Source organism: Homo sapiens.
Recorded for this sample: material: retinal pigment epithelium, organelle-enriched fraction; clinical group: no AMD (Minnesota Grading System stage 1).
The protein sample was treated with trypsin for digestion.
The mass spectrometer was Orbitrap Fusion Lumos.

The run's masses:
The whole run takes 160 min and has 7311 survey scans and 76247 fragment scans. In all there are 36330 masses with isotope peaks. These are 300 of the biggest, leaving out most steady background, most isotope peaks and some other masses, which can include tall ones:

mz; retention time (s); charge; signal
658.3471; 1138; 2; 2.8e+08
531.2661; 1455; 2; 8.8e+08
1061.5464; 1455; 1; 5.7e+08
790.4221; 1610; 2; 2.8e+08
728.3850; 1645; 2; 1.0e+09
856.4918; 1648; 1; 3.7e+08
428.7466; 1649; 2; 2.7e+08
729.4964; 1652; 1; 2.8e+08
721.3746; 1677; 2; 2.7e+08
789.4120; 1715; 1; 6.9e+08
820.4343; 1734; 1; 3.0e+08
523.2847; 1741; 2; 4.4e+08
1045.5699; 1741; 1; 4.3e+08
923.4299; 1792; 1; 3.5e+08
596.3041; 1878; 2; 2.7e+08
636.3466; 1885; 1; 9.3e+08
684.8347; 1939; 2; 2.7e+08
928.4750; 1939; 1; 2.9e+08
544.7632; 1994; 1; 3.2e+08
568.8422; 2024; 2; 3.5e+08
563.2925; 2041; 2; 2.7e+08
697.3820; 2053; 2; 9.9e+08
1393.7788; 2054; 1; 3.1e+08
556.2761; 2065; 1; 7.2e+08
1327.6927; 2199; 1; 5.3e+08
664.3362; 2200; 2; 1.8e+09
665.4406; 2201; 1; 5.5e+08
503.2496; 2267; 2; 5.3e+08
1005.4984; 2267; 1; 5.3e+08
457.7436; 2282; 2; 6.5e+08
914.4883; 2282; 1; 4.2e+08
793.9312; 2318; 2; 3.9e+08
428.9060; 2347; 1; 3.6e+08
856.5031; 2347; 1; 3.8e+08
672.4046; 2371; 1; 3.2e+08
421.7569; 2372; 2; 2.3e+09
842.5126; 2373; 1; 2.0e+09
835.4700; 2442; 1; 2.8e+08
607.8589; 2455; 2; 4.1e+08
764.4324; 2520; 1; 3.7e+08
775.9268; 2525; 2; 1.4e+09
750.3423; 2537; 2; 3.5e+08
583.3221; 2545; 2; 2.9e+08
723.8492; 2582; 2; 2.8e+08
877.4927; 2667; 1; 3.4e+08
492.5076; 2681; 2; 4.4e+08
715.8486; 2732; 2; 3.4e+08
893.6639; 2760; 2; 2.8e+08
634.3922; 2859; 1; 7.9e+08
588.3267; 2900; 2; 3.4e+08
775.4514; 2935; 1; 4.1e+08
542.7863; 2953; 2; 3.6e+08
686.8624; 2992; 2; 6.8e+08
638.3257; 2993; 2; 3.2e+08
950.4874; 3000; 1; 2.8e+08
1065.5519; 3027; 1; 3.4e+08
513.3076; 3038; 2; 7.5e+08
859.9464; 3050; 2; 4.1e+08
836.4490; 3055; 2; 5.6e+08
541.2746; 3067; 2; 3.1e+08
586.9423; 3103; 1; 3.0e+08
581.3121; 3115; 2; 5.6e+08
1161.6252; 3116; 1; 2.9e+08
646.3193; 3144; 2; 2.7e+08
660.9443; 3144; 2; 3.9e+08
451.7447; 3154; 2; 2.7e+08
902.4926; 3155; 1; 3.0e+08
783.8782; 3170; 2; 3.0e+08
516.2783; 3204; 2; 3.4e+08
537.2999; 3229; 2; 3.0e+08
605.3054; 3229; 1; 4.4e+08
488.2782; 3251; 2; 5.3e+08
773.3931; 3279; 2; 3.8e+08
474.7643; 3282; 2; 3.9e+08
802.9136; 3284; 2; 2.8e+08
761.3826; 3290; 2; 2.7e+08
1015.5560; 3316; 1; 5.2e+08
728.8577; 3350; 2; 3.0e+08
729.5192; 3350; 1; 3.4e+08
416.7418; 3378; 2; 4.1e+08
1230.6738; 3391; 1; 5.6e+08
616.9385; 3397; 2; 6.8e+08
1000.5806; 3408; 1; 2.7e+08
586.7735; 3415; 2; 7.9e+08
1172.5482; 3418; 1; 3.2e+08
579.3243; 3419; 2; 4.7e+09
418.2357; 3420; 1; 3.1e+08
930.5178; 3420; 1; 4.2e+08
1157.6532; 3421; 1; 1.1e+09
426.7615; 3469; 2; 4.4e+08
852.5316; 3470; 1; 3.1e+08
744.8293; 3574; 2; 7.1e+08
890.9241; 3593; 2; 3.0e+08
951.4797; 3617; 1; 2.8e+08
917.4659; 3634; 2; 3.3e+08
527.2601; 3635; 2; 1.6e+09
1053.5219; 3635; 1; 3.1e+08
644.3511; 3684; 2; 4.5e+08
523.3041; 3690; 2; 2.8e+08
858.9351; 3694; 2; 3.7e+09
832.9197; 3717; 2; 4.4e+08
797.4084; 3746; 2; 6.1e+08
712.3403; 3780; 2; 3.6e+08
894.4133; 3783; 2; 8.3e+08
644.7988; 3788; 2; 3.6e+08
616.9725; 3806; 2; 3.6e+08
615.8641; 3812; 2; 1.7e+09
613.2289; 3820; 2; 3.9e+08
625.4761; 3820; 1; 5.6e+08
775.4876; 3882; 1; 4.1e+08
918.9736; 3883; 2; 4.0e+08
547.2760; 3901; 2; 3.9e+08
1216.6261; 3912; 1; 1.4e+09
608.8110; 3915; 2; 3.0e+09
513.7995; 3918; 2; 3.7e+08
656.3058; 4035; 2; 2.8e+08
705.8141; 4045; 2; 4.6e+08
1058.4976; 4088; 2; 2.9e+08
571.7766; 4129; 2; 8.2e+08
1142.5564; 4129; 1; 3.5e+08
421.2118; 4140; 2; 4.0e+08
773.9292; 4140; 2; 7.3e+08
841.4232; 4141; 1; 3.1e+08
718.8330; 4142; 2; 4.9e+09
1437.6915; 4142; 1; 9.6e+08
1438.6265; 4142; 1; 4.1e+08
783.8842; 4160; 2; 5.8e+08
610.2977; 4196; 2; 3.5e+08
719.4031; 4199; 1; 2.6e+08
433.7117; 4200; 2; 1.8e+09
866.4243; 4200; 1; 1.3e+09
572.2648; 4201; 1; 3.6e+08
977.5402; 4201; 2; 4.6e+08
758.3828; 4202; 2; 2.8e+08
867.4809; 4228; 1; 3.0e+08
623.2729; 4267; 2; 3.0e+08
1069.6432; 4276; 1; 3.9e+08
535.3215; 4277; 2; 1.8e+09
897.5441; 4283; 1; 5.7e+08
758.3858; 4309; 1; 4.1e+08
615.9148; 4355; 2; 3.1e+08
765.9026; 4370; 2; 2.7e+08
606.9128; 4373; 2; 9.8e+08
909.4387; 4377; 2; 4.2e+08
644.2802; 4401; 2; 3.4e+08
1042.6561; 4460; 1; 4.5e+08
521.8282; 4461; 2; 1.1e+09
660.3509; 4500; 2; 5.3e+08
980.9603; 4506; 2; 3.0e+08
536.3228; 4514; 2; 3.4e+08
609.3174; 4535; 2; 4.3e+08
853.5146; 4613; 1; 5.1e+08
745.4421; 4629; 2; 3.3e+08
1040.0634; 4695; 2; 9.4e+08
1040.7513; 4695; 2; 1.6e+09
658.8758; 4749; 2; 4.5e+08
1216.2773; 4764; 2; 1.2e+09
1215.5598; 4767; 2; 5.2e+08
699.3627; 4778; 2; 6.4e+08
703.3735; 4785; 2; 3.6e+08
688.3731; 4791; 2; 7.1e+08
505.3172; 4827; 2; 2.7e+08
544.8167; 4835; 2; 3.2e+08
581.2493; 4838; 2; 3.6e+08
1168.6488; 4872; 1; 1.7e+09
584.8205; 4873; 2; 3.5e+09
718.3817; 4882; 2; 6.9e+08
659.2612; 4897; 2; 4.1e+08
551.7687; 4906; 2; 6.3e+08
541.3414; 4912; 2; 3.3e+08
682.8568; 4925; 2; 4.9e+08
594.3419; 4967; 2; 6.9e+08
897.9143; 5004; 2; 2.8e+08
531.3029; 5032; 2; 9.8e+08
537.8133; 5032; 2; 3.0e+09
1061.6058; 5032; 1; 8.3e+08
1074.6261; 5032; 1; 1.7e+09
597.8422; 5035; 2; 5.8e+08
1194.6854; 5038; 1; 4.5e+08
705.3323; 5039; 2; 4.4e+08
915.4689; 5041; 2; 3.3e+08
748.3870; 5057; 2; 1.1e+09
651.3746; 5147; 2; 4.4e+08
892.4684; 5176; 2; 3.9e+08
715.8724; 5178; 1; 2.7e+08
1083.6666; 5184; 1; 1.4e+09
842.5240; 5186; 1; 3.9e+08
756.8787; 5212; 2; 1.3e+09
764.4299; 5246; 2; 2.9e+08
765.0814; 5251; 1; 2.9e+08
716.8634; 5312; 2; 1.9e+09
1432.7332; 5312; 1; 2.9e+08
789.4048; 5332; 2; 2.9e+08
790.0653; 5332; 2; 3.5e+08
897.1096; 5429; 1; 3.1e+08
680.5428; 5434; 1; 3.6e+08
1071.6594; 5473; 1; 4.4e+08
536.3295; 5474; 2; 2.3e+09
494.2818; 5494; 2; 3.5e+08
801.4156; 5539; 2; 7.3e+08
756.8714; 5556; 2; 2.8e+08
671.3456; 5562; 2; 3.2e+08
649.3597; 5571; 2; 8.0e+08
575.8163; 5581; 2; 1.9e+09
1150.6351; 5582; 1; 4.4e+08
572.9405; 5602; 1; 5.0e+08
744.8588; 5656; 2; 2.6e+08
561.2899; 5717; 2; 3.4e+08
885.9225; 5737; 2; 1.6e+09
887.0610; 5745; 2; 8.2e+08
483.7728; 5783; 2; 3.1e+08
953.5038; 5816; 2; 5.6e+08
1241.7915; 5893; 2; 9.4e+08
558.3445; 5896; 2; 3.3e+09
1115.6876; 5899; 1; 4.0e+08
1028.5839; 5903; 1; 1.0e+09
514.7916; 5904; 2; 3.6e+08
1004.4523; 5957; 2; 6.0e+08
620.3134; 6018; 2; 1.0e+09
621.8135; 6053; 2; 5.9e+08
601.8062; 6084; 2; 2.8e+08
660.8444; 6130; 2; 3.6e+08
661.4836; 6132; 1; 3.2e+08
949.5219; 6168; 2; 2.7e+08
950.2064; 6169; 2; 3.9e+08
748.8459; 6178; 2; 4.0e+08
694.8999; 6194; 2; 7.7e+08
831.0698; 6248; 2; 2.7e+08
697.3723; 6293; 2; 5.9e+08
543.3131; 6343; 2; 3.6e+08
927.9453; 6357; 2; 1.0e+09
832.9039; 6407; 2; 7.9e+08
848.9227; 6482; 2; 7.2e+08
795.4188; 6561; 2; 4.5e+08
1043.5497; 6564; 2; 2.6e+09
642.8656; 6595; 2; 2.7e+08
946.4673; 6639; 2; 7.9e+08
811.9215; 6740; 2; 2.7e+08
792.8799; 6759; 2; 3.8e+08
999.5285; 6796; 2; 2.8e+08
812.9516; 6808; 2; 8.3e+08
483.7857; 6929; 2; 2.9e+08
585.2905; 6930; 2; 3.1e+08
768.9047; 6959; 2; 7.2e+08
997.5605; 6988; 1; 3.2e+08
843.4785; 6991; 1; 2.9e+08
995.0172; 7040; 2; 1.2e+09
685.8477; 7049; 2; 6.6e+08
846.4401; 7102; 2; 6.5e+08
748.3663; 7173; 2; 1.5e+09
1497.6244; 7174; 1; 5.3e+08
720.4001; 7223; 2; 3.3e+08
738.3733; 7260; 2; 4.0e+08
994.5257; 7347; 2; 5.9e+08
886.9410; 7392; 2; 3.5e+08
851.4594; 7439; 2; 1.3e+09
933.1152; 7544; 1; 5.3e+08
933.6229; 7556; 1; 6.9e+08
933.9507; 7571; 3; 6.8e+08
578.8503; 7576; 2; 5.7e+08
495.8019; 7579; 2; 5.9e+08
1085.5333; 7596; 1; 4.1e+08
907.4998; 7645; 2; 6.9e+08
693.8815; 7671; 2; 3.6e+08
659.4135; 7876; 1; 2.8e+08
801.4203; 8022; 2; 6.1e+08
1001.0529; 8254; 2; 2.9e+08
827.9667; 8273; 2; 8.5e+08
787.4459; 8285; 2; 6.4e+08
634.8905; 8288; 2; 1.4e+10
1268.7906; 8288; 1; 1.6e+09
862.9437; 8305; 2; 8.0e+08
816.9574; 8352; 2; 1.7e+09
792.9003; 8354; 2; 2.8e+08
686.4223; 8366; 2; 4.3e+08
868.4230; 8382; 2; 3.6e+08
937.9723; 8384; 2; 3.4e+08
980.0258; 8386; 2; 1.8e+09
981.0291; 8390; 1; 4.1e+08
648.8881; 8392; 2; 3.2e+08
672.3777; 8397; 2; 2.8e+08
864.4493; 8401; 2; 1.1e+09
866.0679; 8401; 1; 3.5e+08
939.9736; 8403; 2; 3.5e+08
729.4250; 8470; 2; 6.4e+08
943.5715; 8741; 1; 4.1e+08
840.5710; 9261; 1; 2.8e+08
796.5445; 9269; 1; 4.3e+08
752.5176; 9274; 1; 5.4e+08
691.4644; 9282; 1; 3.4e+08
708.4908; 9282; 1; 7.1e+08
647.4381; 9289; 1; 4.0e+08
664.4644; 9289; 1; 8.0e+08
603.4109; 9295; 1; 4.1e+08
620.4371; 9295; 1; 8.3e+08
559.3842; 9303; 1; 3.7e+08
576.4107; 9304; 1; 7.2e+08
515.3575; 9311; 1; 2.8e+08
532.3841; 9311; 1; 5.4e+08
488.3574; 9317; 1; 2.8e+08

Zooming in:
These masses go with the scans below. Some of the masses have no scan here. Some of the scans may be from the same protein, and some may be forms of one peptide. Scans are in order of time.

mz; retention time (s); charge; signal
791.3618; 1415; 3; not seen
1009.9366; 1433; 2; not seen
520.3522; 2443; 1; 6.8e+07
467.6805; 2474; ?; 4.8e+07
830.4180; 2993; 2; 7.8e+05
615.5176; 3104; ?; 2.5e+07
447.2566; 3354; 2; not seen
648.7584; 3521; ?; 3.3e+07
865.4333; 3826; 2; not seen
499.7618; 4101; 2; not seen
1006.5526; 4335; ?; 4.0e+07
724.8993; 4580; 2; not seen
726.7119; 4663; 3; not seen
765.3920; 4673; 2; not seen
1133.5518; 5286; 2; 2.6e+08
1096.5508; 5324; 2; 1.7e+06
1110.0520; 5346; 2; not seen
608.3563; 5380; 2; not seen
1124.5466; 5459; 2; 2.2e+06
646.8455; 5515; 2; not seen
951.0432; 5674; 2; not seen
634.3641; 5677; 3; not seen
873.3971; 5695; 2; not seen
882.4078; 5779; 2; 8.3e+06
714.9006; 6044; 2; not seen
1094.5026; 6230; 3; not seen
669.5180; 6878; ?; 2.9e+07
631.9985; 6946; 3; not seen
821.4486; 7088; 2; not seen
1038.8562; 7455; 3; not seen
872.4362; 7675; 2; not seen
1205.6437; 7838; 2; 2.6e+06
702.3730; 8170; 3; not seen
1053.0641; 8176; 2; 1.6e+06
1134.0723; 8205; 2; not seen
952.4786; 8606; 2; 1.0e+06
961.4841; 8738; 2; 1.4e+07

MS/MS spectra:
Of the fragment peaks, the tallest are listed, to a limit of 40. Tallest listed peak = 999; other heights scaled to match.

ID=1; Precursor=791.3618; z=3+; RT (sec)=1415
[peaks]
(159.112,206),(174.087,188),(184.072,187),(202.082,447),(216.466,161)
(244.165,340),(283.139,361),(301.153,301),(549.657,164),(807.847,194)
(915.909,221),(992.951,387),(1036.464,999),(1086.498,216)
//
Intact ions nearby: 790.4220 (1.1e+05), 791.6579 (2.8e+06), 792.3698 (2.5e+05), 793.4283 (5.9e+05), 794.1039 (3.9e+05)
Top hit: NSVSSC(cam)DQEHQSALEEAKQPK, 0.60
From: SPARC-related modular calcium-binding protein 2 (SMOC2, Q9H3U7), if the peptide is right
Peak labels:
244.165  y2 +PK
992.951  y17++
1036.464  y18++ +S
202.082  b2 +NS
301.153  b3 +V
184.072  b2-H2O
283.139  b3-H2O
174.087  a2

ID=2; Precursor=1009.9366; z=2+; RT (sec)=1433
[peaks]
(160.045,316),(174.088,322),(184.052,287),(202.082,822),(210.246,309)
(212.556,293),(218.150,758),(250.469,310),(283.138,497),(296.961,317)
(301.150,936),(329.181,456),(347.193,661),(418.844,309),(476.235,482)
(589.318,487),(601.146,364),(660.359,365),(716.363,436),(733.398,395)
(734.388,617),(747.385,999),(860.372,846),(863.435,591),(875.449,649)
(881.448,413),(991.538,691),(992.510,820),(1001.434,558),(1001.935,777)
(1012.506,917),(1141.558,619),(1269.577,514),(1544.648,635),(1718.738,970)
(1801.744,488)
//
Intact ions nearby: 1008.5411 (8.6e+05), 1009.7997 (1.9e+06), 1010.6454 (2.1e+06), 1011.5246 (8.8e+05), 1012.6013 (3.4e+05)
Top hit: NSVSSC(cam)DQEHQSALEEAK, 0.99
From: SPARC-related modular calcium-binding protein 2 (SMOC2, Q9H3U7)
Peak labels:
218.150  y2 +AK
347.193  y3 +E
476.235  y4 +E
589.318  y5 +L
660.359  y6 +A
747.385  y7 +S
875.449  y8 +Q
1012.506  y9 +H
1141.558  y10 +E
1544.648  y13 +C(cam)DQ
1718.738  y15 +SS
202.082  b2 +NS
301.150  b3 +V
1801.744  b16
329.181  y3-H2O
283.138  b3-H2O
174.088  a2
1001.434  precursor-NH3++
1001.935  precursor-NH3++ isotope

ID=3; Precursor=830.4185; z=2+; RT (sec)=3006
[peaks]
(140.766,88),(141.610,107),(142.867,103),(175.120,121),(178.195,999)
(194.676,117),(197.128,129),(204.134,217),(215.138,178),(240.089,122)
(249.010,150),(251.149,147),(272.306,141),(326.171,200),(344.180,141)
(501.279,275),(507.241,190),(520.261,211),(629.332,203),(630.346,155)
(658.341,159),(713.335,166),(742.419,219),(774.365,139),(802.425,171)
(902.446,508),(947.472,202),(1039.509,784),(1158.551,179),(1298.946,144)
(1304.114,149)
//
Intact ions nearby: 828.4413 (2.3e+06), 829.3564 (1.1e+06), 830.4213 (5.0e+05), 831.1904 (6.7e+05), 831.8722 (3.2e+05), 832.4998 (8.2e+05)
Top hit: LTEYIHC(cam)LQPATGR selected as M+1, 0.99
From: Nuclear envelope phosphatase-regulatory subunit 1 (CNEP1R1, Q8N9A8)
Peak labels:
175.120  y1 +R
501.279  y5
629.332  y6 +Q
742.419  y7 +L
902.446  y8 +C(cam)
1039.509  y9 +H
520.261  y9++
658.341  y11++ +YI
215.138  b2 +LT
344.180  b3 +E
507.241  b4 +Y
1158.551  b9
197.128  b2-H2O
326.171  b3-H2O
251.149  internal IH

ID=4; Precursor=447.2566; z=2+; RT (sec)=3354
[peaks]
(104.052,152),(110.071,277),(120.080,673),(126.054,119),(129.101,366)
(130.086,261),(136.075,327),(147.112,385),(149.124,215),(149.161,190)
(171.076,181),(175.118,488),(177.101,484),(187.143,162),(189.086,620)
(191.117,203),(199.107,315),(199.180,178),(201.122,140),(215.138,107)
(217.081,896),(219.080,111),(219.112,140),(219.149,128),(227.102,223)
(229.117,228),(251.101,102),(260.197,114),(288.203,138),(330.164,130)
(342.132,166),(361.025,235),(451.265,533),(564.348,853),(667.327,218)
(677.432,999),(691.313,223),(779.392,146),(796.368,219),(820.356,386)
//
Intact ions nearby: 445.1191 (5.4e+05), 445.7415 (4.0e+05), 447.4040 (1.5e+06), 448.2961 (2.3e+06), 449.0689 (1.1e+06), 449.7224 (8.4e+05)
Top hit: SEILYIR, 0.98
From: Insulin-like growth factor 1 receptor (IGF1R, P08069)
Peak labels:
175.118  y1 +R
288.203  y2 +I
451.265  y3 +Y
564.348  y4 +L
677.432  y5 +I
217.081  b2 +SE
330.164  b3 +I
189.086  a2
136.075  immonium Y

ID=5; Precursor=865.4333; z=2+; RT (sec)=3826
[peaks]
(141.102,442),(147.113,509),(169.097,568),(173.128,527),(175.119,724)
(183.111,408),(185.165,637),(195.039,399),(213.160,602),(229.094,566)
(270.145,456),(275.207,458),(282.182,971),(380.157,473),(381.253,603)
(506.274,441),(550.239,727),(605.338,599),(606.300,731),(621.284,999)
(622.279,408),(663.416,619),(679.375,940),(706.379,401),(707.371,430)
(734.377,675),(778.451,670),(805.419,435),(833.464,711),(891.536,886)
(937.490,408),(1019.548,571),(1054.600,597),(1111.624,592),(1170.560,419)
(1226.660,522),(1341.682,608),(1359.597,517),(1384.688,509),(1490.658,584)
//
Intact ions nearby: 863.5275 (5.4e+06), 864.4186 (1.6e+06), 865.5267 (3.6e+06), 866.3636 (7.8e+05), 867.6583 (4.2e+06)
Top hit: LSSTDDGYIDLQFKK, 0.99
From: Transmembrane protein 230 (TMEM230, Q96A57)
Peak labels:
147.113  y1 +K
275.207  y2 +K
663.416  y5 +LQF
778.451  y6 +D
891.536  y7 +I
1054.600  y8 +Y
1111.624  y9 +G
1226.660  y10 +D
1341.682  y11 +D
183.111  b2-H2O
270.145  b3-H2O
173.128  a2

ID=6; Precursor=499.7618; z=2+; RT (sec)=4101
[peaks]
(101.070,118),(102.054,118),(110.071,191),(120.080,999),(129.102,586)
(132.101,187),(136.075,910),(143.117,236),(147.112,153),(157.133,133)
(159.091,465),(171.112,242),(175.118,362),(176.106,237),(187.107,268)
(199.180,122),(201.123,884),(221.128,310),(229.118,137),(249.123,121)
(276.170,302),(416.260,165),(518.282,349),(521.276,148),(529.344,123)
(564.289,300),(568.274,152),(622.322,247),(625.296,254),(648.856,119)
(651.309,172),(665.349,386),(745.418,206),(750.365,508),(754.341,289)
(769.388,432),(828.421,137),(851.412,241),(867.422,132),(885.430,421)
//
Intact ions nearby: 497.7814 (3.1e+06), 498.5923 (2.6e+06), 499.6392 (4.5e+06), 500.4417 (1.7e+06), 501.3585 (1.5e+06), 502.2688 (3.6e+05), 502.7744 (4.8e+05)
Top hit: LGYFKEEL, 0.99
From: Rab-3A-interacting protein (RAB3IP, Q96QF0)
Peak labels:
132.101  y1 +L
518.282  y4 +KEE
665.349  y5 +F
885.430  y7 +GY
171.112  b2 +LG
867.422  b7
143.117  a2
568.274  internal YFKE
102.054  immonium E
120.080  immonium F
136.075  immonium Y

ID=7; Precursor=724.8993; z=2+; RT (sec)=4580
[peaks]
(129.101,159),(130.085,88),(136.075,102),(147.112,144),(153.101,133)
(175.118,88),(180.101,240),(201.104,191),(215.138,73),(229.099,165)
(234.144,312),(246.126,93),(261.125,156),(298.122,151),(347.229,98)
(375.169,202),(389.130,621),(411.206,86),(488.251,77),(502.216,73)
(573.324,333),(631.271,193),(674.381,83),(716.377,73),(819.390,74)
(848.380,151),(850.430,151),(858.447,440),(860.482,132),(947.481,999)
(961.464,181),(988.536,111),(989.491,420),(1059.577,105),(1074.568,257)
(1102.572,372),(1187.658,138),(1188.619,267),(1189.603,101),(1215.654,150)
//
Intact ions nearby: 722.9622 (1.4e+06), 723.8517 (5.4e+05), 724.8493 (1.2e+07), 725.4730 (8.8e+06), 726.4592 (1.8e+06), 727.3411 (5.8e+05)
Top hit: RLLQTMDMIISK, 0.90
From: Golgi pH regulator A (GPR89A, B7ZAQ6)
Peak labels:
147.112  y1 +K
234.144  y2 +S
347.229  y3 +I
858.447  b7
989.491  b8 +M
1102.572  b9 +I
1215.654  b10 +I
129.101  y1-H2O
130.085  y1-NH3
1187.658  a10
Looks chimeric with: IM(ox)NLIC(cam)DPDLTK, 2+, precursor 724.86. Ions: b2 261.125, b3 375.169, b4 488.251, y5 573.324, y7 848.380, y8 961.464

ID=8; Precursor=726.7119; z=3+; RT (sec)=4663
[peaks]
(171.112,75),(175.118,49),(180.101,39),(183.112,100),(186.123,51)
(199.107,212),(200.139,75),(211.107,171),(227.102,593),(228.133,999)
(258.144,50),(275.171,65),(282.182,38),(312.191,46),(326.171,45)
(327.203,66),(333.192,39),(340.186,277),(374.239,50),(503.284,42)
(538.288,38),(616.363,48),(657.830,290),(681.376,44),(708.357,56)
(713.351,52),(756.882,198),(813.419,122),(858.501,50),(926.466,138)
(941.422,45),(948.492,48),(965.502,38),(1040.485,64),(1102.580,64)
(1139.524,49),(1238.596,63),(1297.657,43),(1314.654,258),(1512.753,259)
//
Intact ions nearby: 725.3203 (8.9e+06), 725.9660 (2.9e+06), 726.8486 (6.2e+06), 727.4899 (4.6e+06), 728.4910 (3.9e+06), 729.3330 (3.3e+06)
Top hit: INVPELPTPDEDNKLEVQK, 0.99
From: Centromere/kinetochore protein zw10 homolog (ZW10, O43264)
Peak labels:
275.171  y2 +QK
374.239  y3 +V
503.284  y4 +E
616.363  y5 +L
858.501  y7 +NK
1102.580  y9 +ED
1314.654  y11 +PD
657.830  y11++
708.357  y12++ +T
1512.753  y13 +P
756.882  y13++
813.419  y14++ +L
926.466  y16++ +PE
228.133  b2 +IN
327.203  b3 +V
258.144  y2-NH3
211.107  b2-NH3
200.139  a2
171.112  internal PT-CO
199.107  internal PT
227.102  internal PE
312.191  internal LPT
326.171  internal VPE
340.186  internal PEL
538.288  internal PELPT

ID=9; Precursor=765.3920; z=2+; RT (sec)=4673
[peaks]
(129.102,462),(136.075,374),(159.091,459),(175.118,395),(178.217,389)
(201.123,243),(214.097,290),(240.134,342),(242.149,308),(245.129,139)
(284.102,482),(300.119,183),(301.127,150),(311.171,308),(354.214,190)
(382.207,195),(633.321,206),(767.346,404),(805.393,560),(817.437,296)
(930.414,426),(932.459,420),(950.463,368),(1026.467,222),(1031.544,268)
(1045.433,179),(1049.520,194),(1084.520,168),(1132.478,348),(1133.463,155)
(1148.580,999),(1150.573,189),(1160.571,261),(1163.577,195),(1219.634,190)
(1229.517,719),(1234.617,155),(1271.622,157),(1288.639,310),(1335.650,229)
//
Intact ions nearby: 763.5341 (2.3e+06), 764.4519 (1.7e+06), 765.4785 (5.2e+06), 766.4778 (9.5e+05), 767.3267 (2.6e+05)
Top hit: IQQEVDALEELSR, 0.99
From: Golgi pH regulator A (GPR89A, B7ZAQ6)
Peak labels:
175.118  y1 +R
633.321  y5
817.437  y7 +AL
932.459  y8 +D
1031.544  y9 +V
1160.571  y10 +E
1288.639  y11 +Q
242.149  b2 +IQ
245.129  y2-NH3
1271.622  y11-NH3
767.346  b7-NH3

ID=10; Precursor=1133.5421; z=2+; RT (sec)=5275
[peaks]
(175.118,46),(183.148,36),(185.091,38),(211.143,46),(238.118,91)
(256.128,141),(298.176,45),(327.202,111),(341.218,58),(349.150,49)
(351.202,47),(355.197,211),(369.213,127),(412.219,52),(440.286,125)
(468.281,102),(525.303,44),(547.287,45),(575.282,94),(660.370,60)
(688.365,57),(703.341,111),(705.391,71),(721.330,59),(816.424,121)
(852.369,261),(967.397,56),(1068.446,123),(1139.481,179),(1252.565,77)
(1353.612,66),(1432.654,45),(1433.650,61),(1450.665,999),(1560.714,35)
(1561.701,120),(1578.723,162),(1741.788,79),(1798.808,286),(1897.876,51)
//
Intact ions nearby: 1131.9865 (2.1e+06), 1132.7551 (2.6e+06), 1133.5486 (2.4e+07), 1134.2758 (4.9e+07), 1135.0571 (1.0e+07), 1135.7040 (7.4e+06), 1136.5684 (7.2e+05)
Top hit: IPSAVGYQPTLATDMGTMQER, 0.99
From: ATP synthase F(1) complex subunit beta, mitochondrial (ATP5F1B, P06576)
Peak labels:
175.118  y1 +R
721.330  y6
852.369  y7 +M
967.397  y8 +D
1068.446  y9 +T
1139.481  y10 +A
1252.565  y11 +L
1353.612  y12 +T
1450.665  y13 +P
1578.723  y14 +Q
1741.788  y15 +Y
1798.808  y16 +G
1897.876  y17 +V
211.143  b2 +IP
298.176  b3 +S
369.213  b4 +A
468.281  b5 +V
525.303  b6 +G
688.365  b7 +Y
816.424  b8 +Q
1432.654  y13-H2O
1433.650  y13-NH3
1560.714  y14-H2O
1561.701  y14-NH3
351.202  b4-H2O
183.148  a2
341.218  a4
440.286  a5
660.370  a7
185.091  internal PS
238.118  internal PSA-H2O
256.128  internal PSA
349.150  internal GYQ
355.197  internal PSAV
412.219  internal PSAVG
575.282  internal PSAVGY

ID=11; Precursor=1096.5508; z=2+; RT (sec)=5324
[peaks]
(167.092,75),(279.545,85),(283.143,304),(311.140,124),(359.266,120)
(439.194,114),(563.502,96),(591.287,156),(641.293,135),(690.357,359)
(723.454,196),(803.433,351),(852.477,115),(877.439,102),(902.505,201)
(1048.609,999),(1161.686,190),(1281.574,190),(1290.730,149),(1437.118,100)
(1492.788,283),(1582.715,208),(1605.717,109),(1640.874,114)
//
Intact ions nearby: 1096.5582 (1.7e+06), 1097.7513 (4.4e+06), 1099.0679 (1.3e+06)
Top hit: FYQNFSDEIPVEHQVLVK, 0.90
From: Secretory carrier-associated membrane protein 4 (SCAMP4, Q969E2)
Peak labels:
359.266  y3 +LVK
723.454  y6 +HQV
852.477  y7 +E
1048.609  y9 +PV
1161.686  y10 +I
1290.730  y11 +E
1492.788  y13 +SD
877.439  y15++ +NF
311.140  b2 +FY
439.194  b3 +Q
283.143  a2
591.287  internal PVEHQ
690.357  internal PVEHQV

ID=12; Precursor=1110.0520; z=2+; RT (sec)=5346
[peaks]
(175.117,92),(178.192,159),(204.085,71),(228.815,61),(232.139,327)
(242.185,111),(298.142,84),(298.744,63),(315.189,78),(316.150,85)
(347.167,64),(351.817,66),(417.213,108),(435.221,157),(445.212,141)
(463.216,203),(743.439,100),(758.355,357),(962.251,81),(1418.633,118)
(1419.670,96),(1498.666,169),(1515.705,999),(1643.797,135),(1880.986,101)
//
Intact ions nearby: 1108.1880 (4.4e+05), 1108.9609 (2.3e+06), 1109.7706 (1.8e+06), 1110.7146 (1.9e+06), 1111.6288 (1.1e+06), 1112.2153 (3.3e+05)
Top hit: LDSFIKPPEC(cam)SSDVNLELR, 0.90
From: Guided entry of tail-anchored proteins factor CAMLG (CAMLG, P49069)
Peak labels:
175.117  y1 +R
743.439  y6
1418.633  y12
1515.705  y13 +P
758.355  y13++
1643.797  y14 +K
316.150  b3 +LDS
463.216  b4 +F
1498.666  y13-NH3
298.142  b3-H2O
445.212  b4-H2O
435.221  a4
242.185  internal IK

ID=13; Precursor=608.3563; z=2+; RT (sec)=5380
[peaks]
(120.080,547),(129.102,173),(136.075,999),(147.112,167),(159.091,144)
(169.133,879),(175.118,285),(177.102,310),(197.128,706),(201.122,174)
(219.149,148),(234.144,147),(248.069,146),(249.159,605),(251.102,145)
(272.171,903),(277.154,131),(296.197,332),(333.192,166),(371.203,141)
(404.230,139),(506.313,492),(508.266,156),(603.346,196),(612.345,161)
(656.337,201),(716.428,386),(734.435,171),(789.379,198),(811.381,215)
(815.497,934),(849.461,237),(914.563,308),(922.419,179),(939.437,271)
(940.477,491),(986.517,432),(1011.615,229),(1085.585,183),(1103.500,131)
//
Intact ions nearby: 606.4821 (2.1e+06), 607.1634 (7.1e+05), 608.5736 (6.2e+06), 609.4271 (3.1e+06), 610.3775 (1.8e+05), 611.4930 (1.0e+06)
Top hit: GFPVVLQQISK, 0.99
From: Zinc finger FYVE domain-containing protein 26 (ZFYVE26, Q68DK2)
Peak labels:
147.112  y1 +K
234.144  y2 +S
603.346  y5 +QQI
716.428  y6 +L
815.497  y7 +V
914.563  y8 +V
1011.615  y9 +P
506.313  y9++
129.102  y1-H2O
177.102  a2
296.197  internal PVV
120.080  immonium F
Looks chimeric with: SC(cam)SSSC(cam)AVHDLIFWR, 3+, precursor 608.94. Ions: y1 175.118, b2 248.069, y3 508.266, y5 734.435, y6 849.461, y7 986.517, y8 1085.585

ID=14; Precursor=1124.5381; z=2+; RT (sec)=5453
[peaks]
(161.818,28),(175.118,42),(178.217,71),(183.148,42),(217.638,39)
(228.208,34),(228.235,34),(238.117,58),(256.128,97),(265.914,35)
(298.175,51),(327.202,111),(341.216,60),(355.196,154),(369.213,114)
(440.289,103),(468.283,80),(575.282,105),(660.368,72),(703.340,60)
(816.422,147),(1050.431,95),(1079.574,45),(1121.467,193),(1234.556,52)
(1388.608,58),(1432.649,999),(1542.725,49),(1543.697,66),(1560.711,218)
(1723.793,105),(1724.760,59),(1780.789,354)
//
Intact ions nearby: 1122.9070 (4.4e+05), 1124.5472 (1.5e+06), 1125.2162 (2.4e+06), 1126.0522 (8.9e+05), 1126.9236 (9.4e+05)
Top hit: IPSAVGYQPTLATD(-h2o)MGTMQER, 0.45 or IPSAVGYQPTLAT(-h2o)DMGTMQER, 0.20 or IPSAVGYQPTLATDMGT(-h2o)MQER, 0.20
The peaks do not settle the modification site.
From: ATP synthase F(1) complex subunit beta, mitochondrial (ATP5F1B, P06576)
Peak labels under the best match:
175.118  y1 +R
1050.431  y9
1121.467  y10 +A
1234.556  y11 +L
1432.649  y13 +PT
1560.711  y14 +Q
1780.789  y16 +GY
298.175  b3 +IPS
369.213  b4 +A
468.283  b5 +V
816.422  b8 +GYQ
1543.697  y14-NH3
183.148  a2
341.216  a4
440.289  a5
238.117  internal PSA-H2O
256.128  internal PSA
355.196  internal PSAV
575.282  internal PSAVGY

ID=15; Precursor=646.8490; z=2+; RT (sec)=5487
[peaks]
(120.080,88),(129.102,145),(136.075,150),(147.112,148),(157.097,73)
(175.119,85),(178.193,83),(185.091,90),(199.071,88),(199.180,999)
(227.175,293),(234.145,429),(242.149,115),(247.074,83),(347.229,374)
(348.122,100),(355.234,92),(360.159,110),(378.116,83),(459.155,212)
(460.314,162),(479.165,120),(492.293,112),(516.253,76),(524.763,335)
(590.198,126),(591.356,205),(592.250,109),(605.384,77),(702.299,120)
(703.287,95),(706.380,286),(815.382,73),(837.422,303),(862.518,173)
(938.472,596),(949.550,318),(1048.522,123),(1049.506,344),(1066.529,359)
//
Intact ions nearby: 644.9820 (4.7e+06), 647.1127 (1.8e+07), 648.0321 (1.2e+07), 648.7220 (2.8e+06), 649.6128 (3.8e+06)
Against scan 7, this peptide measures about 156.10 Da lighter. Recurring here: scan 7's y1, y2 and y3.
Top hit: LLQTMDMIISK, 0.99
From: Golgi pH regulator A (GPR89A, B7ZAQ6)
Peak labels:
147.112  y1 +K
234.145  y2 +S
347.229  y3 +I
460.314  y4 +I
591.356  y5 +M
706.380  y6 +D
837.422  y7 +M
938.472  y8 +T
1066.529  y9 +Q
227.175  b2 +LL
355.234  b3 +Q
129.102  y1-H2O
1048.522  y9-H2O
1049.506  y9-NH3
524.763  y9-H2O++
815.382  b7-H2O
199.180  a2
242.149  internal LQ
247.074  internal MD
348.122  internal TMD
360.159  internal DMI
378.116  internal MDM
479.165  internal TMDM

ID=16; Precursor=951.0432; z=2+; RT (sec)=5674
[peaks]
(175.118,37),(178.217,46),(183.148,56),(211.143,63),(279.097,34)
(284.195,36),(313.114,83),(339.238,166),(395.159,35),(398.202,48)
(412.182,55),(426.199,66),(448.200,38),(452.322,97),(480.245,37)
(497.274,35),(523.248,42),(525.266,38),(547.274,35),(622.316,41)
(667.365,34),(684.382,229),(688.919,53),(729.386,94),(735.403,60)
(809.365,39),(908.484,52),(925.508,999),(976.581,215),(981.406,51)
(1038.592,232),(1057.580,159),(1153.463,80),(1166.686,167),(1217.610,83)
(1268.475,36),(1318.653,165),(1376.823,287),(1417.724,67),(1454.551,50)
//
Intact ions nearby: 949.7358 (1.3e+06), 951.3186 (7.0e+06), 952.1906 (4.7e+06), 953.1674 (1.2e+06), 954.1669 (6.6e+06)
Top hit: VLD(-h2o)SGAPIKIPVGPETLGR, 0.30 or VLDS(-h2o)GAPIKIPVGPETLGR, 0.05
The peaks do not settle the modification site.
From: ATP synthase F(1) complex subunit beta, mitochondrial (ATP5F1B, P06576), if the peptide is right
Peak labels under the best match:
175.118  y1 +R
729.386  y7
925.508  y9 +PV
1038.592  y10 +I
1166.686  y11 +K
1376.823  y13 +PI
688.919  y13++
525.266  b6
622.316  b7 +P
735.403  b8 +I
976.581  b10 +KI
908.484  y9-NH3
497.274  a6
183.148  internal PI-CO
211.143  internal PI
313.114  internal D(-h2o)SGA
339.238  internal PIK
452.322  internal PIKI
480.245  internal PVGPE

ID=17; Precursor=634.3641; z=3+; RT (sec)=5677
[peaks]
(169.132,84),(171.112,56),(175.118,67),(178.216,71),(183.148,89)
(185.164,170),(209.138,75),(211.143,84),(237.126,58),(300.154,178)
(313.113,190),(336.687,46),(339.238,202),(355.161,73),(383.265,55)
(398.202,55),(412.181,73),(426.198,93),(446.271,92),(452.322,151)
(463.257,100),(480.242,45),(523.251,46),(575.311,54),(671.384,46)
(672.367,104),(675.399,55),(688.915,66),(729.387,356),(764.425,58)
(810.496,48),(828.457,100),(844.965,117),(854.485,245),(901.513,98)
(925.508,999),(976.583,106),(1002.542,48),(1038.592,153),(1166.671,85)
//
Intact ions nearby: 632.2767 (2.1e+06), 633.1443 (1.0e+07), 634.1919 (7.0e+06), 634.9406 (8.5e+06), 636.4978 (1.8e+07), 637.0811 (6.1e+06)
Top hit: VLD(-h2o)SGAPIKIPVGPETLGR, 0.70 or VLDS(-h2o)GAPIKIPVGPETLGR, 0.20
The peaks do not settle the modification site.
From: ATP synthase F(1) complex subunit beta, mitochondrial (ATP5F1B, P06576)
Peak labels under the best match:
175.118  y1 +R
446.271  y4 +TLG
575.311  y5 +E
672.367  y6 +P
336.687  y6++
729.387  y7 +G
828.457  y8 +V
925.508  y9 +P
463.257  y9++
1038.592  y10 +I
688.915  y13++ +PIK
844.965  y17++
901.513  y18++ +L
976.583  b10
185.164  a2
171.112  internal LG
183.148  internal PI-CO
211.143  internal PI
313.113  internal D(-h2o)SGA
339.238  internal PIK
355.161  internal LD(-h2o)SG
452.322  internal PIKI
480.242  internal PVGPE

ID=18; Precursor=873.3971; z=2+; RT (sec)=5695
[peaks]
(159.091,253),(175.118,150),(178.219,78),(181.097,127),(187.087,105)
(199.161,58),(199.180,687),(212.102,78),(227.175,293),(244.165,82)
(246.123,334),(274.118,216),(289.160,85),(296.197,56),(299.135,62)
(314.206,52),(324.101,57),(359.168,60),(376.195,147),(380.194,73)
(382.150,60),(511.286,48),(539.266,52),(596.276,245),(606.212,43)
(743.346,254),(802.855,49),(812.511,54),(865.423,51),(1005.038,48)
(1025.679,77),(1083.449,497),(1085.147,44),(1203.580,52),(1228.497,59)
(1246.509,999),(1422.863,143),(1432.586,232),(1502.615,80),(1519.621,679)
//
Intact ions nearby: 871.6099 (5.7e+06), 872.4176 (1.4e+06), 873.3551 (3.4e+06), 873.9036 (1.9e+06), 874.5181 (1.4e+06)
Top hit: LISWYD(-h2o)NEFGYSNR, 0.80 or LISWYDNE(-h2o)FGYSNR, 0.05
The peaks do not settle the modification site.
From: Glyceraldehyde-3-phosphate dehydrogenase (GAPDH, P04406)
Peak labels under the best match:
175.118  y1 +R
289.160  y2 +N
376.195  y3 +S
596.276  y5 +GY
743.346  y6 +F
1083.449  y9 +D(-h2o)NE
1246.509  y10 +Y
1432.586  y11 +W
1519.621  y12 +S
227.175  b2 +LI
314.206  b3 +S
359.168  y3-NH3
1228.497  y10-H2O
296.197  b3-H2O
199.180  a2
246.123  internal SW-CO
274.118  internal SW
159.091  immonium W

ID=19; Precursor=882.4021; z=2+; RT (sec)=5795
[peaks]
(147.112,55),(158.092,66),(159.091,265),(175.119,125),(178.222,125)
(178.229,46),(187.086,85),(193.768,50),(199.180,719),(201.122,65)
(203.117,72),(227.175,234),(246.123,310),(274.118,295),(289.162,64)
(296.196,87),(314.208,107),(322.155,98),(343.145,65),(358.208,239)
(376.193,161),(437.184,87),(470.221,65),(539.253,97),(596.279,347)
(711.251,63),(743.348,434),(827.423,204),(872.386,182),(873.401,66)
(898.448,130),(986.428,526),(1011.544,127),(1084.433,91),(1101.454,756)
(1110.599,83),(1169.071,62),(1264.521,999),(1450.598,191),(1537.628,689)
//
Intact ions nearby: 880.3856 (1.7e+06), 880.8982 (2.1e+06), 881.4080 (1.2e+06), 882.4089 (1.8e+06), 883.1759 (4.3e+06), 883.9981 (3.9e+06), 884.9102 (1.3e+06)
Top hit: LISWYDNEFGYSNR, 0.99
From: Glyceraldehyde-3-phosphate dehydrogenase (GAPDH, P04406)
Peak labels:
175.119  y1 +R
289.162  y2 +N
376.193  y3 +S
539.253  y4 +Y
596.279  y5 +G
743.348  y6 +F
872.386  y7 +E
986.428  y8 +N
1101.454  y9 +D
1264.521  y10 +Y
1450.598  y11 +W
1537.628  y12 +S
227.175  b2 +LI
314.208  b3 +S
158.092  y1-NH3
1084.433  y9-NH3
296.196  b3-H2O
199.180  a2
873.401  precursor-H2O++
201.122  internal IS
246.123  internal SW-CO
274.118  internal SW
437.184  internal SWY
159.091  immonium W

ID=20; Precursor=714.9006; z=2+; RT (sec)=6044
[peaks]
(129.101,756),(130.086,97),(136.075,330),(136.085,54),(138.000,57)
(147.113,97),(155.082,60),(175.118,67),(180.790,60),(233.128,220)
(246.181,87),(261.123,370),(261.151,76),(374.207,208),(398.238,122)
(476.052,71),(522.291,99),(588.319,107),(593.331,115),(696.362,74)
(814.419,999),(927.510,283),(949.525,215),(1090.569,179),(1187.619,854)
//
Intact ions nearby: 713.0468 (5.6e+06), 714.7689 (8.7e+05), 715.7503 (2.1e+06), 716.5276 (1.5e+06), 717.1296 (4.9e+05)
Top hit: KLPYLPELGWGR, 0.99
From: Chloride channel protein 2 (CLCN2, P51788)
Peak labels:
175.118  y1 +R
588.319  y5
814.419  y7 +PE
927.510  y8 +L
1090.569  y9 +Y
1187.619  y10 +P
233.128  internal PY-CO
261.123  internal PY
374.207  internal LPY
136.075  immonium Y

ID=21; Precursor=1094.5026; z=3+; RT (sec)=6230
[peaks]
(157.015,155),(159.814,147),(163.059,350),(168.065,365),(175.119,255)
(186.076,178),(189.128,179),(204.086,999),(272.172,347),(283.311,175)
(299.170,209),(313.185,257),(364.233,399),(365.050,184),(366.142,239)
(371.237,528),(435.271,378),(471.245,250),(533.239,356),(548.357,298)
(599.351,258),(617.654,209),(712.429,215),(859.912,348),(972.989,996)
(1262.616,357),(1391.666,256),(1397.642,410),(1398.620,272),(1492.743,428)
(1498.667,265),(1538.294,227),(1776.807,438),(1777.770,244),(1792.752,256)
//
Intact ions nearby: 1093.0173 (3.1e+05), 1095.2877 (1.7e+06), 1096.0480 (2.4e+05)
Top hit: IEPAKPAMVDDESDYQTEYEEELLDVPR, 0.90
From: Patatin-like phospholipase domain-containing protein 7 (PNPLA7, Q6ZV29)
Peak labels:
175.119  y1 +R
272.172  y2 +P
371.237  y3 +V
599.351  y5 +LD
712.429  y6 +L
1262.616  y10
1391.666  y11 +E
1498.667  b14
1398.620  b24++
471.245  internal ELLD

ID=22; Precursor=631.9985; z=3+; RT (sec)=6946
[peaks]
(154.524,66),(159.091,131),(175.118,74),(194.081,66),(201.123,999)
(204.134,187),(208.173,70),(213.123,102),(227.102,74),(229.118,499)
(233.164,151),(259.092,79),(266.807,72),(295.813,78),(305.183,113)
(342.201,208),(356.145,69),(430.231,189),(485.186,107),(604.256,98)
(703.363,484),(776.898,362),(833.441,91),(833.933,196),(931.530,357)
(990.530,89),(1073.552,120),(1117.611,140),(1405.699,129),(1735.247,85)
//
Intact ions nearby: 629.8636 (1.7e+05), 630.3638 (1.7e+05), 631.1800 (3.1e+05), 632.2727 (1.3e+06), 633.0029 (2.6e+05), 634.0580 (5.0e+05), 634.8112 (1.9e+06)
Top hit: DLLFGSGSWPRPYLTGK, 0.90
From: Beta-hexosaminidase subunit alpha (HEXA, P06865)
Peak labels:
204.134  y2 +GK
305.183  y3 +T
931.530  y8
1117.611  y9 +W
703.363  y13++
776.898  y14++ +F
833.441  y15++ +L
229.118  b2 +DL
342.201  b3 +L
201.123  a2
159.091  immonium W

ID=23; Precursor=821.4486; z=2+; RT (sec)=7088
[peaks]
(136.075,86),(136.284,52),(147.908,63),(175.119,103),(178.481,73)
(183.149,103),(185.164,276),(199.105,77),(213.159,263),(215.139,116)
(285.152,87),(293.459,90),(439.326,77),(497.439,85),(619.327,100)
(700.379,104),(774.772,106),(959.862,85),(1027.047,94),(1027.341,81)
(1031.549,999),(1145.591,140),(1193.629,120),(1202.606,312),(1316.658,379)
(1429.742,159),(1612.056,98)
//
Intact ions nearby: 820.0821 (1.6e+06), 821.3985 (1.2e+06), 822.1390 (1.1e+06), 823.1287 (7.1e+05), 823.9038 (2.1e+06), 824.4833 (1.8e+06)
Top hit: LVINGNPIT(fo)IFQER, 0.35
From: Glyceraldehyde-3-phosphate dehydrogenase (GAPDH, P04406), if the peptide is right
Peak labels:
175.119  y1 +R
1031.549  y8
1145.591  y9 +N
1202.606  y10 +G
1316.658  y11 +N
1429.742  y12 +I
213.159  b2 +LV
185.164  a2

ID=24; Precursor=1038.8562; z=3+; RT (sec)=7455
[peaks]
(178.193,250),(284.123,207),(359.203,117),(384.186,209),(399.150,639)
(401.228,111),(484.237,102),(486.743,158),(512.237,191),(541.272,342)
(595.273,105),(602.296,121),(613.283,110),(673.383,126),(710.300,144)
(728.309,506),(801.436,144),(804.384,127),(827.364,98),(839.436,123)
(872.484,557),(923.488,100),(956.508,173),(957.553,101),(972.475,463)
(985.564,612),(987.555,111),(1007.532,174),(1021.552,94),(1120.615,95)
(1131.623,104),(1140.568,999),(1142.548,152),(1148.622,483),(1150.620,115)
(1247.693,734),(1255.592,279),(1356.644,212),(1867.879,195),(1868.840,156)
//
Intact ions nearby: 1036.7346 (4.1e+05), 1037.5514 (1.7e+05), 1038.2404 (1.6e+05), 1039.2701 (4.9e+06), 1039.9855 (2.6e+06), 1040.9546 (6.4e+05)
Top hit: KGSITSVQAIYVPADDLTDPAPATTFAHLD, 0.90
From: ATP synthase F(1) complex subunit beta, mitochondrial (ATP5F1B, P06576)
Peak labels:
384.186  y3 +HLD
602.296  y5 +FA
804.384  y7 +TT
972.475  y9 +PA
486.743  y9++
1140.568  y11 +PA
1255.592  y12 +D
1356.644  y13 +T
1867.879  y18
673.383  b7
801.436  b8 +Q
401.228  b8++
872.484  b9 +A
985.564  b10 +I
1148.622  b11 +Y
1247.693  b12 +V
1131.623  b11-NH3
284.123  internal PAD
399.150  internal PADD
512.237  internal PADDL
613.283  internal PADDLT

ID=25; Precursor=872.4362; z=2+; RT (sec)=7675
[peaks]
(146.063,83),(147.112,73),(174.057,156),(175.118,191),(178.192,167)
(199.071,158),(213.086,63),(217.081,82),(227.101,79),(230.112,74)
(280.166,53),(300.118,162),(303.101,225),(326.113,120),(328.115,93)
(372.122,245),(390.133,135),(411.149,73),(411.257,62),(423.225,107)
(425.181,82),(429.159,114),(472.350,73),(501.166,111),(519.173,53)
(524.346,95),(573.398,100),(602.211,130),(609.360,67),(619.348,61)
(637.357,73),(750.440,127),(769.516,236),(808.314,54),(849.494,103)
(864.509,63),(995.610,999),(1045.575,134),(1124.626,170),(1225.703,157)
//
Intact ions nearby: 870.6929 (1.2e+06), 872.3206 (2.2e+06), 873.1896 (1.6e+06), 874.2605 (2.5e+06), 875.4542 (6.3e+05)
Top hit: (ac)-MESETEPEPVTLLVK, 0.99
From: Homocysteine-responsive endoplasmic reticulum-resident ubiquitin-like domain member 1 protein (HERPUD1, Q15011)
Peak labels:
147.112  y1 +K
472.350  y4 +LLV
573.398  y5 +T
769.516  y7 +PV
995.610  y9 +PE
1225.703  y11 +TE
174.057  b1 +(ac)-M
303.101  b2 +E
390.133  b3 +S
519.173  b4 +E
372.122  b3-H2O
501.166  b4-H2O
602.211  b5-H2O
146.063  a1
199.071  internal ES-H2O
217.081  internal ES
227.101  internal EP
411.257  internal PVTL
423.225  internal PEPV
524.346  internal PVTLL
637.357  internal PEPVTL

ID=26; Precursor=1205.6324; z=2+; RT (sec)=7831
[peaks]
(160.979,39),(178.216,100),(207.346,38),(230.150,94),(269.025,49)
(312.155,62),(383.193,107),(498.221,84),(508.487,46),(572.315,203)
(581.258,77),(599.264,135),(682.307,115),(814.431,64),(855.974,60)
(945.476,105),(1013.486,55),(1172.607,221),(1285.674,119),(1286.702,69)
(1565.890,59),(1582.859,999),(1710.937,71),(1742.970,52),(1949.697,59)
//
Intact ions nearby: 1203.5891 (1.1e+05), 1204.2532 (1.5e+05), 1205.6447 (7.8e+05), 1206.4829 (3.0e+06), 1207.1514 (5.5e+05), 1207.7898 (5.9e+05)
Top hit: (pyro)-QSLADTTKPSLINIMIEPQATR, 0.99
From: 2-hydroxyacyl-CoA lyase 1 (HACL1, Q9UJ83)
Peak labels:
572.315  y5
814.431  y7 +IE
945.476  y8 +M
1172.607  y10 +NI
1285.674  y11 +I
1582.859  y14 +PSL
1710.937  y15 +K
855.974  y15++
312.155  b3 +(pyro)-QSL
383.193  b4 +A
498.221  b5 +D
599.264  b6 +T
581.258  b6-H2O
682.307  b7-H2O
230.150  internal TK

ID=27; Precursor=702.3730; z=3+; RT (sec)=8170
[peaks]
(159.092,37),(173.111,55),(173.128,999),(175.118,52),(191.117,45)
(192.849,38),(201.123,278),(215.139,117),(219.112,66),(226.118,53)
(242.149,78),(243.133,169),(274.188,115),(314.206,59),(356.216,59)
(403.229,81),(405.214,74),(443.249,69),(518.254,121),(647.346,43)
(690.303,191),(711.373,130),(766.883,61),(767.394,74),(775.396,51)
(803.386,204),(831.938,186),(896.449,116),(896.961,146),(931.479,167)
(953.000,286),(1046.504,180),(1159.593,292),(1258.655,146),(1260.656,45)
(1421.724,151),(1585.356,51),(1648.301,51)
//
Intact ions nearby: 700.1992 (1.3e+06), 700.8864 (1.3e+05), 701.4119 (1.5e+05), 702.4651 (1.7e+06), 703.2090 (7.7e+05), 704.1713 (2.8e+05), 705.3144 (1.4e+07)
Top hit: TVLELQYVLDKLGDDEVR, 0.99
From: Caprin-1 (CAPRIN1, Q14444)
Peak labels:
175.118  y1 +R
274.188  y2 +V
403.229  y3 +E
518.254  y4 +D
690.303  y6 +GD
803.386  y7 +L
931.479  y8 +K
1046.504  y9 +D
1159.593  y10 +L
1258.655  y11 +V
1421.724  y12 +Y
711.373  y12++
775.396  y13++ +Q
831.938  y14++ +L
896.449  y15++ +E
953.000  y16++ +L
201.123  b2 +TV
314.206  b3 +L
443.249  b4 +E
766.883  y13-NH3++
173.128  a2
215.139  internal LE-CO
242.149  internal LQ
243.133  internal LE
356.216  internal LEL
405.214  internal LQY

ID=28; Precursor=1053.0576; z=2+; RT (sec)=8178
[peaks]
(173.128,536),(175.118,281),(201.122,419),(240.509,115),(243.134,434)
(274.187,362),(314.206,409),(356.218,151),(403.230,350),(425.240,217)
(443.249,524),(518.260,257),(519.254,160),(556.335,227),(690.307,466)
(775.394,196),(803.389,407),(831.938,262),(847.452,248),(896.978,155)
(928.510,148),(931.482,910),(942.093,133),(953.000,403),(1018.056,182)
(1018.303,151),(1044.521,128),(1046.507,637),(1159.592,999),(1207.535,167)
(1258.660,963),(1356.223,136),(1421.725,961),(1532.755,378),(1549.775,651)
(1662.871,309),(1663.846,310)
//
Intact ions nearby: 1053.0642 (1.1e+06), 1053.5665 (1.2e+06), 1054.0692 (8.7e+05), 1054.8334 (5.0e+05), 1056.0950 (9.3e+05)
The same neutral mass as scan 27, in a different charge state and at about the same time. Recurring here: that scan's y8, y9, y10, y11, y12, y13++, y14++ and y16++.
Top hit: TVLELQYVLDKLGDDEVR, 0.99
From: Caprin-1 (CAPRIN1, Q14444)
Peak labels:
175.118  y1 +R
274.187  y2 +V
403.230  y3 +E
518.260  y4 +D
690.307  y6 +GD
803.389  y7 +L
931.482  y8 +K
1046.507  y9 +D
1159.592  y10 +L
1258.660  y11 +V
1421.725  y12 +Y
1549.775  y13 +Q
775.394  y13++
1662.871  y14 +L
831.938  y14++
953.000  y16++ +LE
201.122  b2 +TV
314.206  b3 +L
443.249  b4 +E
556.335  b5 +L
847.452  b7 +QY
1532.755  y13-NH3
425.240  b4-H2O
928.510  b8-H2O
173.128  a2
243.134  internal LE
356.218  internal LEL

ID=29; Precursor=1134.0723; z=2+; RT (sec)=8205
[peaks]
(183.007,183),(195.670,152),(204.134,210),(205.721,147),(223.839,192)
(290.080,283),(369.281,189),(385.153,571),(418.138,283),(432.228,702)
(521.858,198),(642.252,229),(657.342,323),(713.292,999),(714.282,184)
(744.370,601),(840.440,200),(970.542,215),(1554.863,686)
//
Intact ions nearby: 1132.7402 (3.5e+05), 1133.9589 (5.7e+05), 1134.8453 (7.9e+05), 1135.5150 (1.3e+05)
Top hit: (pyro)-QLC(cam)EQAPSTSVLLLSPQPMGK, 0.90
From: Alanine--tRNA ligase, mitochondrial (AARS2, Q5JTZ9)
Peak labels:
204.134  y2 +GK
432.228  y4 +PM
657.342  y6 +PQ
744.370  y7 +S
970.542  y9 +LL
1554.863  y15
385.153  b3 +(pyro)-QLC(cam)
642.252  b5 +EQ
713.292  b6 +A
840.440  y8-NH3
290.080  internal C(cam)E
418.138  internal C(cam)EQ

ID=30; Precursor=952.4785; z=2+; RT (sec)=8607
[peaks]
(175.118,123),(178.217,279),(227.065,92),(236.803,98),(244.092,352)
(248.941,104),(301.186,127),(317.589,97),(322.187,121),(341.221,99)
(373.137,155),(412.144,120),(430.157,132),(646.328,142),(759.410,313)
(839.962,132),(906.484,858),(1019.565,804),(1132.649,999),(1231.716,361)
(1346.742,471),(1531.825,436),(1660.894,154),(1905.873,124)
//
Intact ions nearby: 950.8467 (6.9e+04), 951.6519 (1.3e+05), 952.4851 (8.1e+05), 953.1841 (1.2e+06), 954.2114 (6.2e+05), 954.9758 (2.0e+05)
Top hit: DQEGQDVLLFID(-h2o)NIFR, 0.85
From: ATP synthase F(1) complex subunit beta, mitochondrial (ATP5F1B, P06576)
Peak labels:
175.118  y1 +R
322.187  y2 +F
646.328  y5 +D(-h2o)NI
759.410  y6 +I
906.484  y7 +F
1019.565  y8 +L
1132.649  y9 +L
1231.716  y10 +V
1346.742  y11 +D
1531.825  y13 +GQ
244.092  b2 +DQ
373.137  b3 +E
430.157  b4 +G
227.065  b2-NH3
412.144  b4-H2O

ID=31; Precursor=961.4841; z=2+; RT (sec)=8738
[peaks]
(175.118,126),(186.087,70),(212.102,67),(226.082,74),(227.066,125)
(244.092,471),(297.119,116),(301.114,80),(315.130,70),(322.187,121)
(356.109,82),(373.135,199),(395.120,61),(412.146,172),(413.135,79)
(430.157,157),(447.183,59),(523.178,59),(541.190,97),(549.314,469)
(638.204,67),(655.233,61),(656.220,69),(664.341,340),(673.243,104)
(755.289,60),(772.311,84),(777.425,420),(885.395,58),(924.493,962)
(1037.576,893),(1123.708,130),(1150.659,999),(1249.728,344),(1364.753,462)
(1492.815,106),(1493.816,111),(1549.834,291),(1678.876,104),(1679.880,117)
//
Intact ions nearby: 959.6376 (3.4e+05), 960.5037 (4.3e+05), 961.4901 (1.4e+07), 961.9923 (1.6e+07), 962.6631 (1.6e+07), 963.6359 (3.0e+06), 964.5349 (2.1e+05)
Relative to scan 30, the neutral mass is about 18.01 Da heavier. Shared peaks include that scan's b2, b3, b4, y1 and y2. Moved by the same mass: scan 30's y5 to 664.341, y6 to 777.425, y7 to 924.493, y8 to 1037.576, y9 to 1150.659.
Top hit: DQEGQDVLLFIDNIFR, 0.99
From: ATP synthase F(1) complex subunit beta, mitochondrial (ATP5F1B, P06576)
Peak labels:
175.118  y1 +R
322.187  y2 +F
549.314  y4 +NI
664.341  y5 +D
777.425  y6 +I
924.493  y7 +F
1037.576  y8 +L
1150.659  y9 +L
1249.728  y10 +V
1364.753  y11 +D
1492.815  y12 +Q
1549.834  y13 +G
1678.876  y14 +E
244.092  b2 +DQ
373.135  b3 +E
430.157  b4 +G
673.243  b6 +QD
772.311  b7 +V
885.395  b8 +L
226.082  b2-H2O
227.066  b2-NH3
356.109  b3-NH3
412.146  b4-H2O
413.135  b4-NH3
541.190  b5-NH3
655.233  b6-H2O
656.220  b6-NH3
755.289  b7-NH3
186.087  internal GQ
297.119  internal QEG-H2O
301.114  internal GQD
315.130  internal QEG
1493.816  y12 isotope
1679.880  y14 isotope

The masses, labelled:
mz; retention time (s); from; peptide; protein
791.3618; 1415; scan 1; NSVSSC(cam)DQEHQSALEEAKQPK (uncertain); SMOC2, if the peptide is right
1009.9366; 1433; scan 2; NSVSSC(cam)DQEHQSALEEAK; SMOC2
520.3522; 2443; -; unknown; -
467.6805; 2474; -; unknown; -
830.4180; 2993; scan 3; LTEYIHC(cam)LQPATGR selected as M+1; CNEP1R1
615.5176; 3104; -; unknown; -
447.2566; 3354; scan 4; SEILYIR; IGF1R
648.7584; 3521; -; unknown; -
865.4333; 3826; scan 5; LSSTDDGYIDLQFKK; TMEM230
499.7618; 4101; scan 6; LGYFKEEL; RAB3IP
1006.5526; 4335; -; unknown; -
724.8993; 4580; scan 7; RLLQTMDMIISK; GPR89A
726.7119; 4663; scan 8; INVPELPTPDEDNKLEVQK; ZW10
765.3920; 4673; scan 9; IQQEVDALEELSR; GPR89A
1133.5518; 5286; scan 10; IPSAVGYQPTLATDMGTMQER; ATP5F1B
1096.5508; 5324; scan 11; FYQNFSDEIPVEHQVLVK; SCAMP4
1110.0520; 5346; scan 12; LDSFIKPPEC(cam)SSDVNLELR; CAMLG
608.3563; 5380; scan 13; GFPVVLQQISK; ZFYVE26
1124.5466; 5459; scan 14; IPSAVGYQPTLATD(-h2o)MGTMQER (site uncertain); ATP5F1B
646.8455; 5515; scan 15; LLQTMDMIISK; GPR89A
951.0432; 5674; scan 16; VLD(-h2o)SGAPIKIPVGPETLGR (only a guess); ATP5F1B, if the peptide is right
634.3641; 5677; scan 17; VLD(-h2o)SGAPIKIPVGPETLGR (site uncertain); ATP5F1B
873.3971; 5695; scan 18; LISWYD(-h2o)NEFGYSNR (site uncertain); GAPDH
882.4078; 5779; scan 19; LISWYDNEFGYSNR; GAPDH
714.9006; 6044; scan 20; KLPYLPELGWGR; CLCN2
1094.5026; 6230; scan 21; IEPAKPAMVDDESDYQTEYEEELLDVPR; PNPLA7
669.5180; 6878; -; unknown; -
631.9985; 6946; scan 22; DLLFGSGSWPRPYLTGK; HEXA
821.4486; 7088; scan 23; LVINGNPIT(fo)IFQER (only a guess); GAPDH, if the peptide is right
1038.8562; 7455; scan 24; KGSITSVQAIYVPADDLTDPAPATTFAHLD; ATP5F1B
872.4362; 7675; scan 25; (ac)-MESETEPEPVTLLVK; HERPUD1
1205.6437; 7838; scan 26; (pyro)-QSLADTTKPSLINIMIEPQATR; HACL1
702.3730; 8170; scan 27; TVLELQYVLDKLGDDEVR; CAPRIN1
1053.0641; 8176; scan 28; TVLELQYVLDKLGDDEVR; CAPRIN1
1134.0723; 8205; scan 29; (pyro)-QLC(cam)EQAPSTSVLLLSPQPMGK; AARS2
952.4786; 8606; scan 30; DQEGQDVLLFID(-h2o)NIFR; ATP5F1B
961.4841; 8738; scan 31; DQEGQDVLLFIDNIFR; ATP5F1B

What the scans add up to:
- Scans 7, 9 and 15: 3 peptides of Golgi pH regulator A (GPR89A, B7ZAQ6). These scans cover residues 192-203 and 247-259 of its 455 residues.
- Scans 10, 14, 17, 24, 30 and 31: 4 peptides of ATP synthase F(1) complex subunit beta, mitochondrial (ATP5F1B, P06576). These scans cover residues 125-143, 295-310, 325-345 and 351-380 of its 529 residues. Scan 16 may belong here too.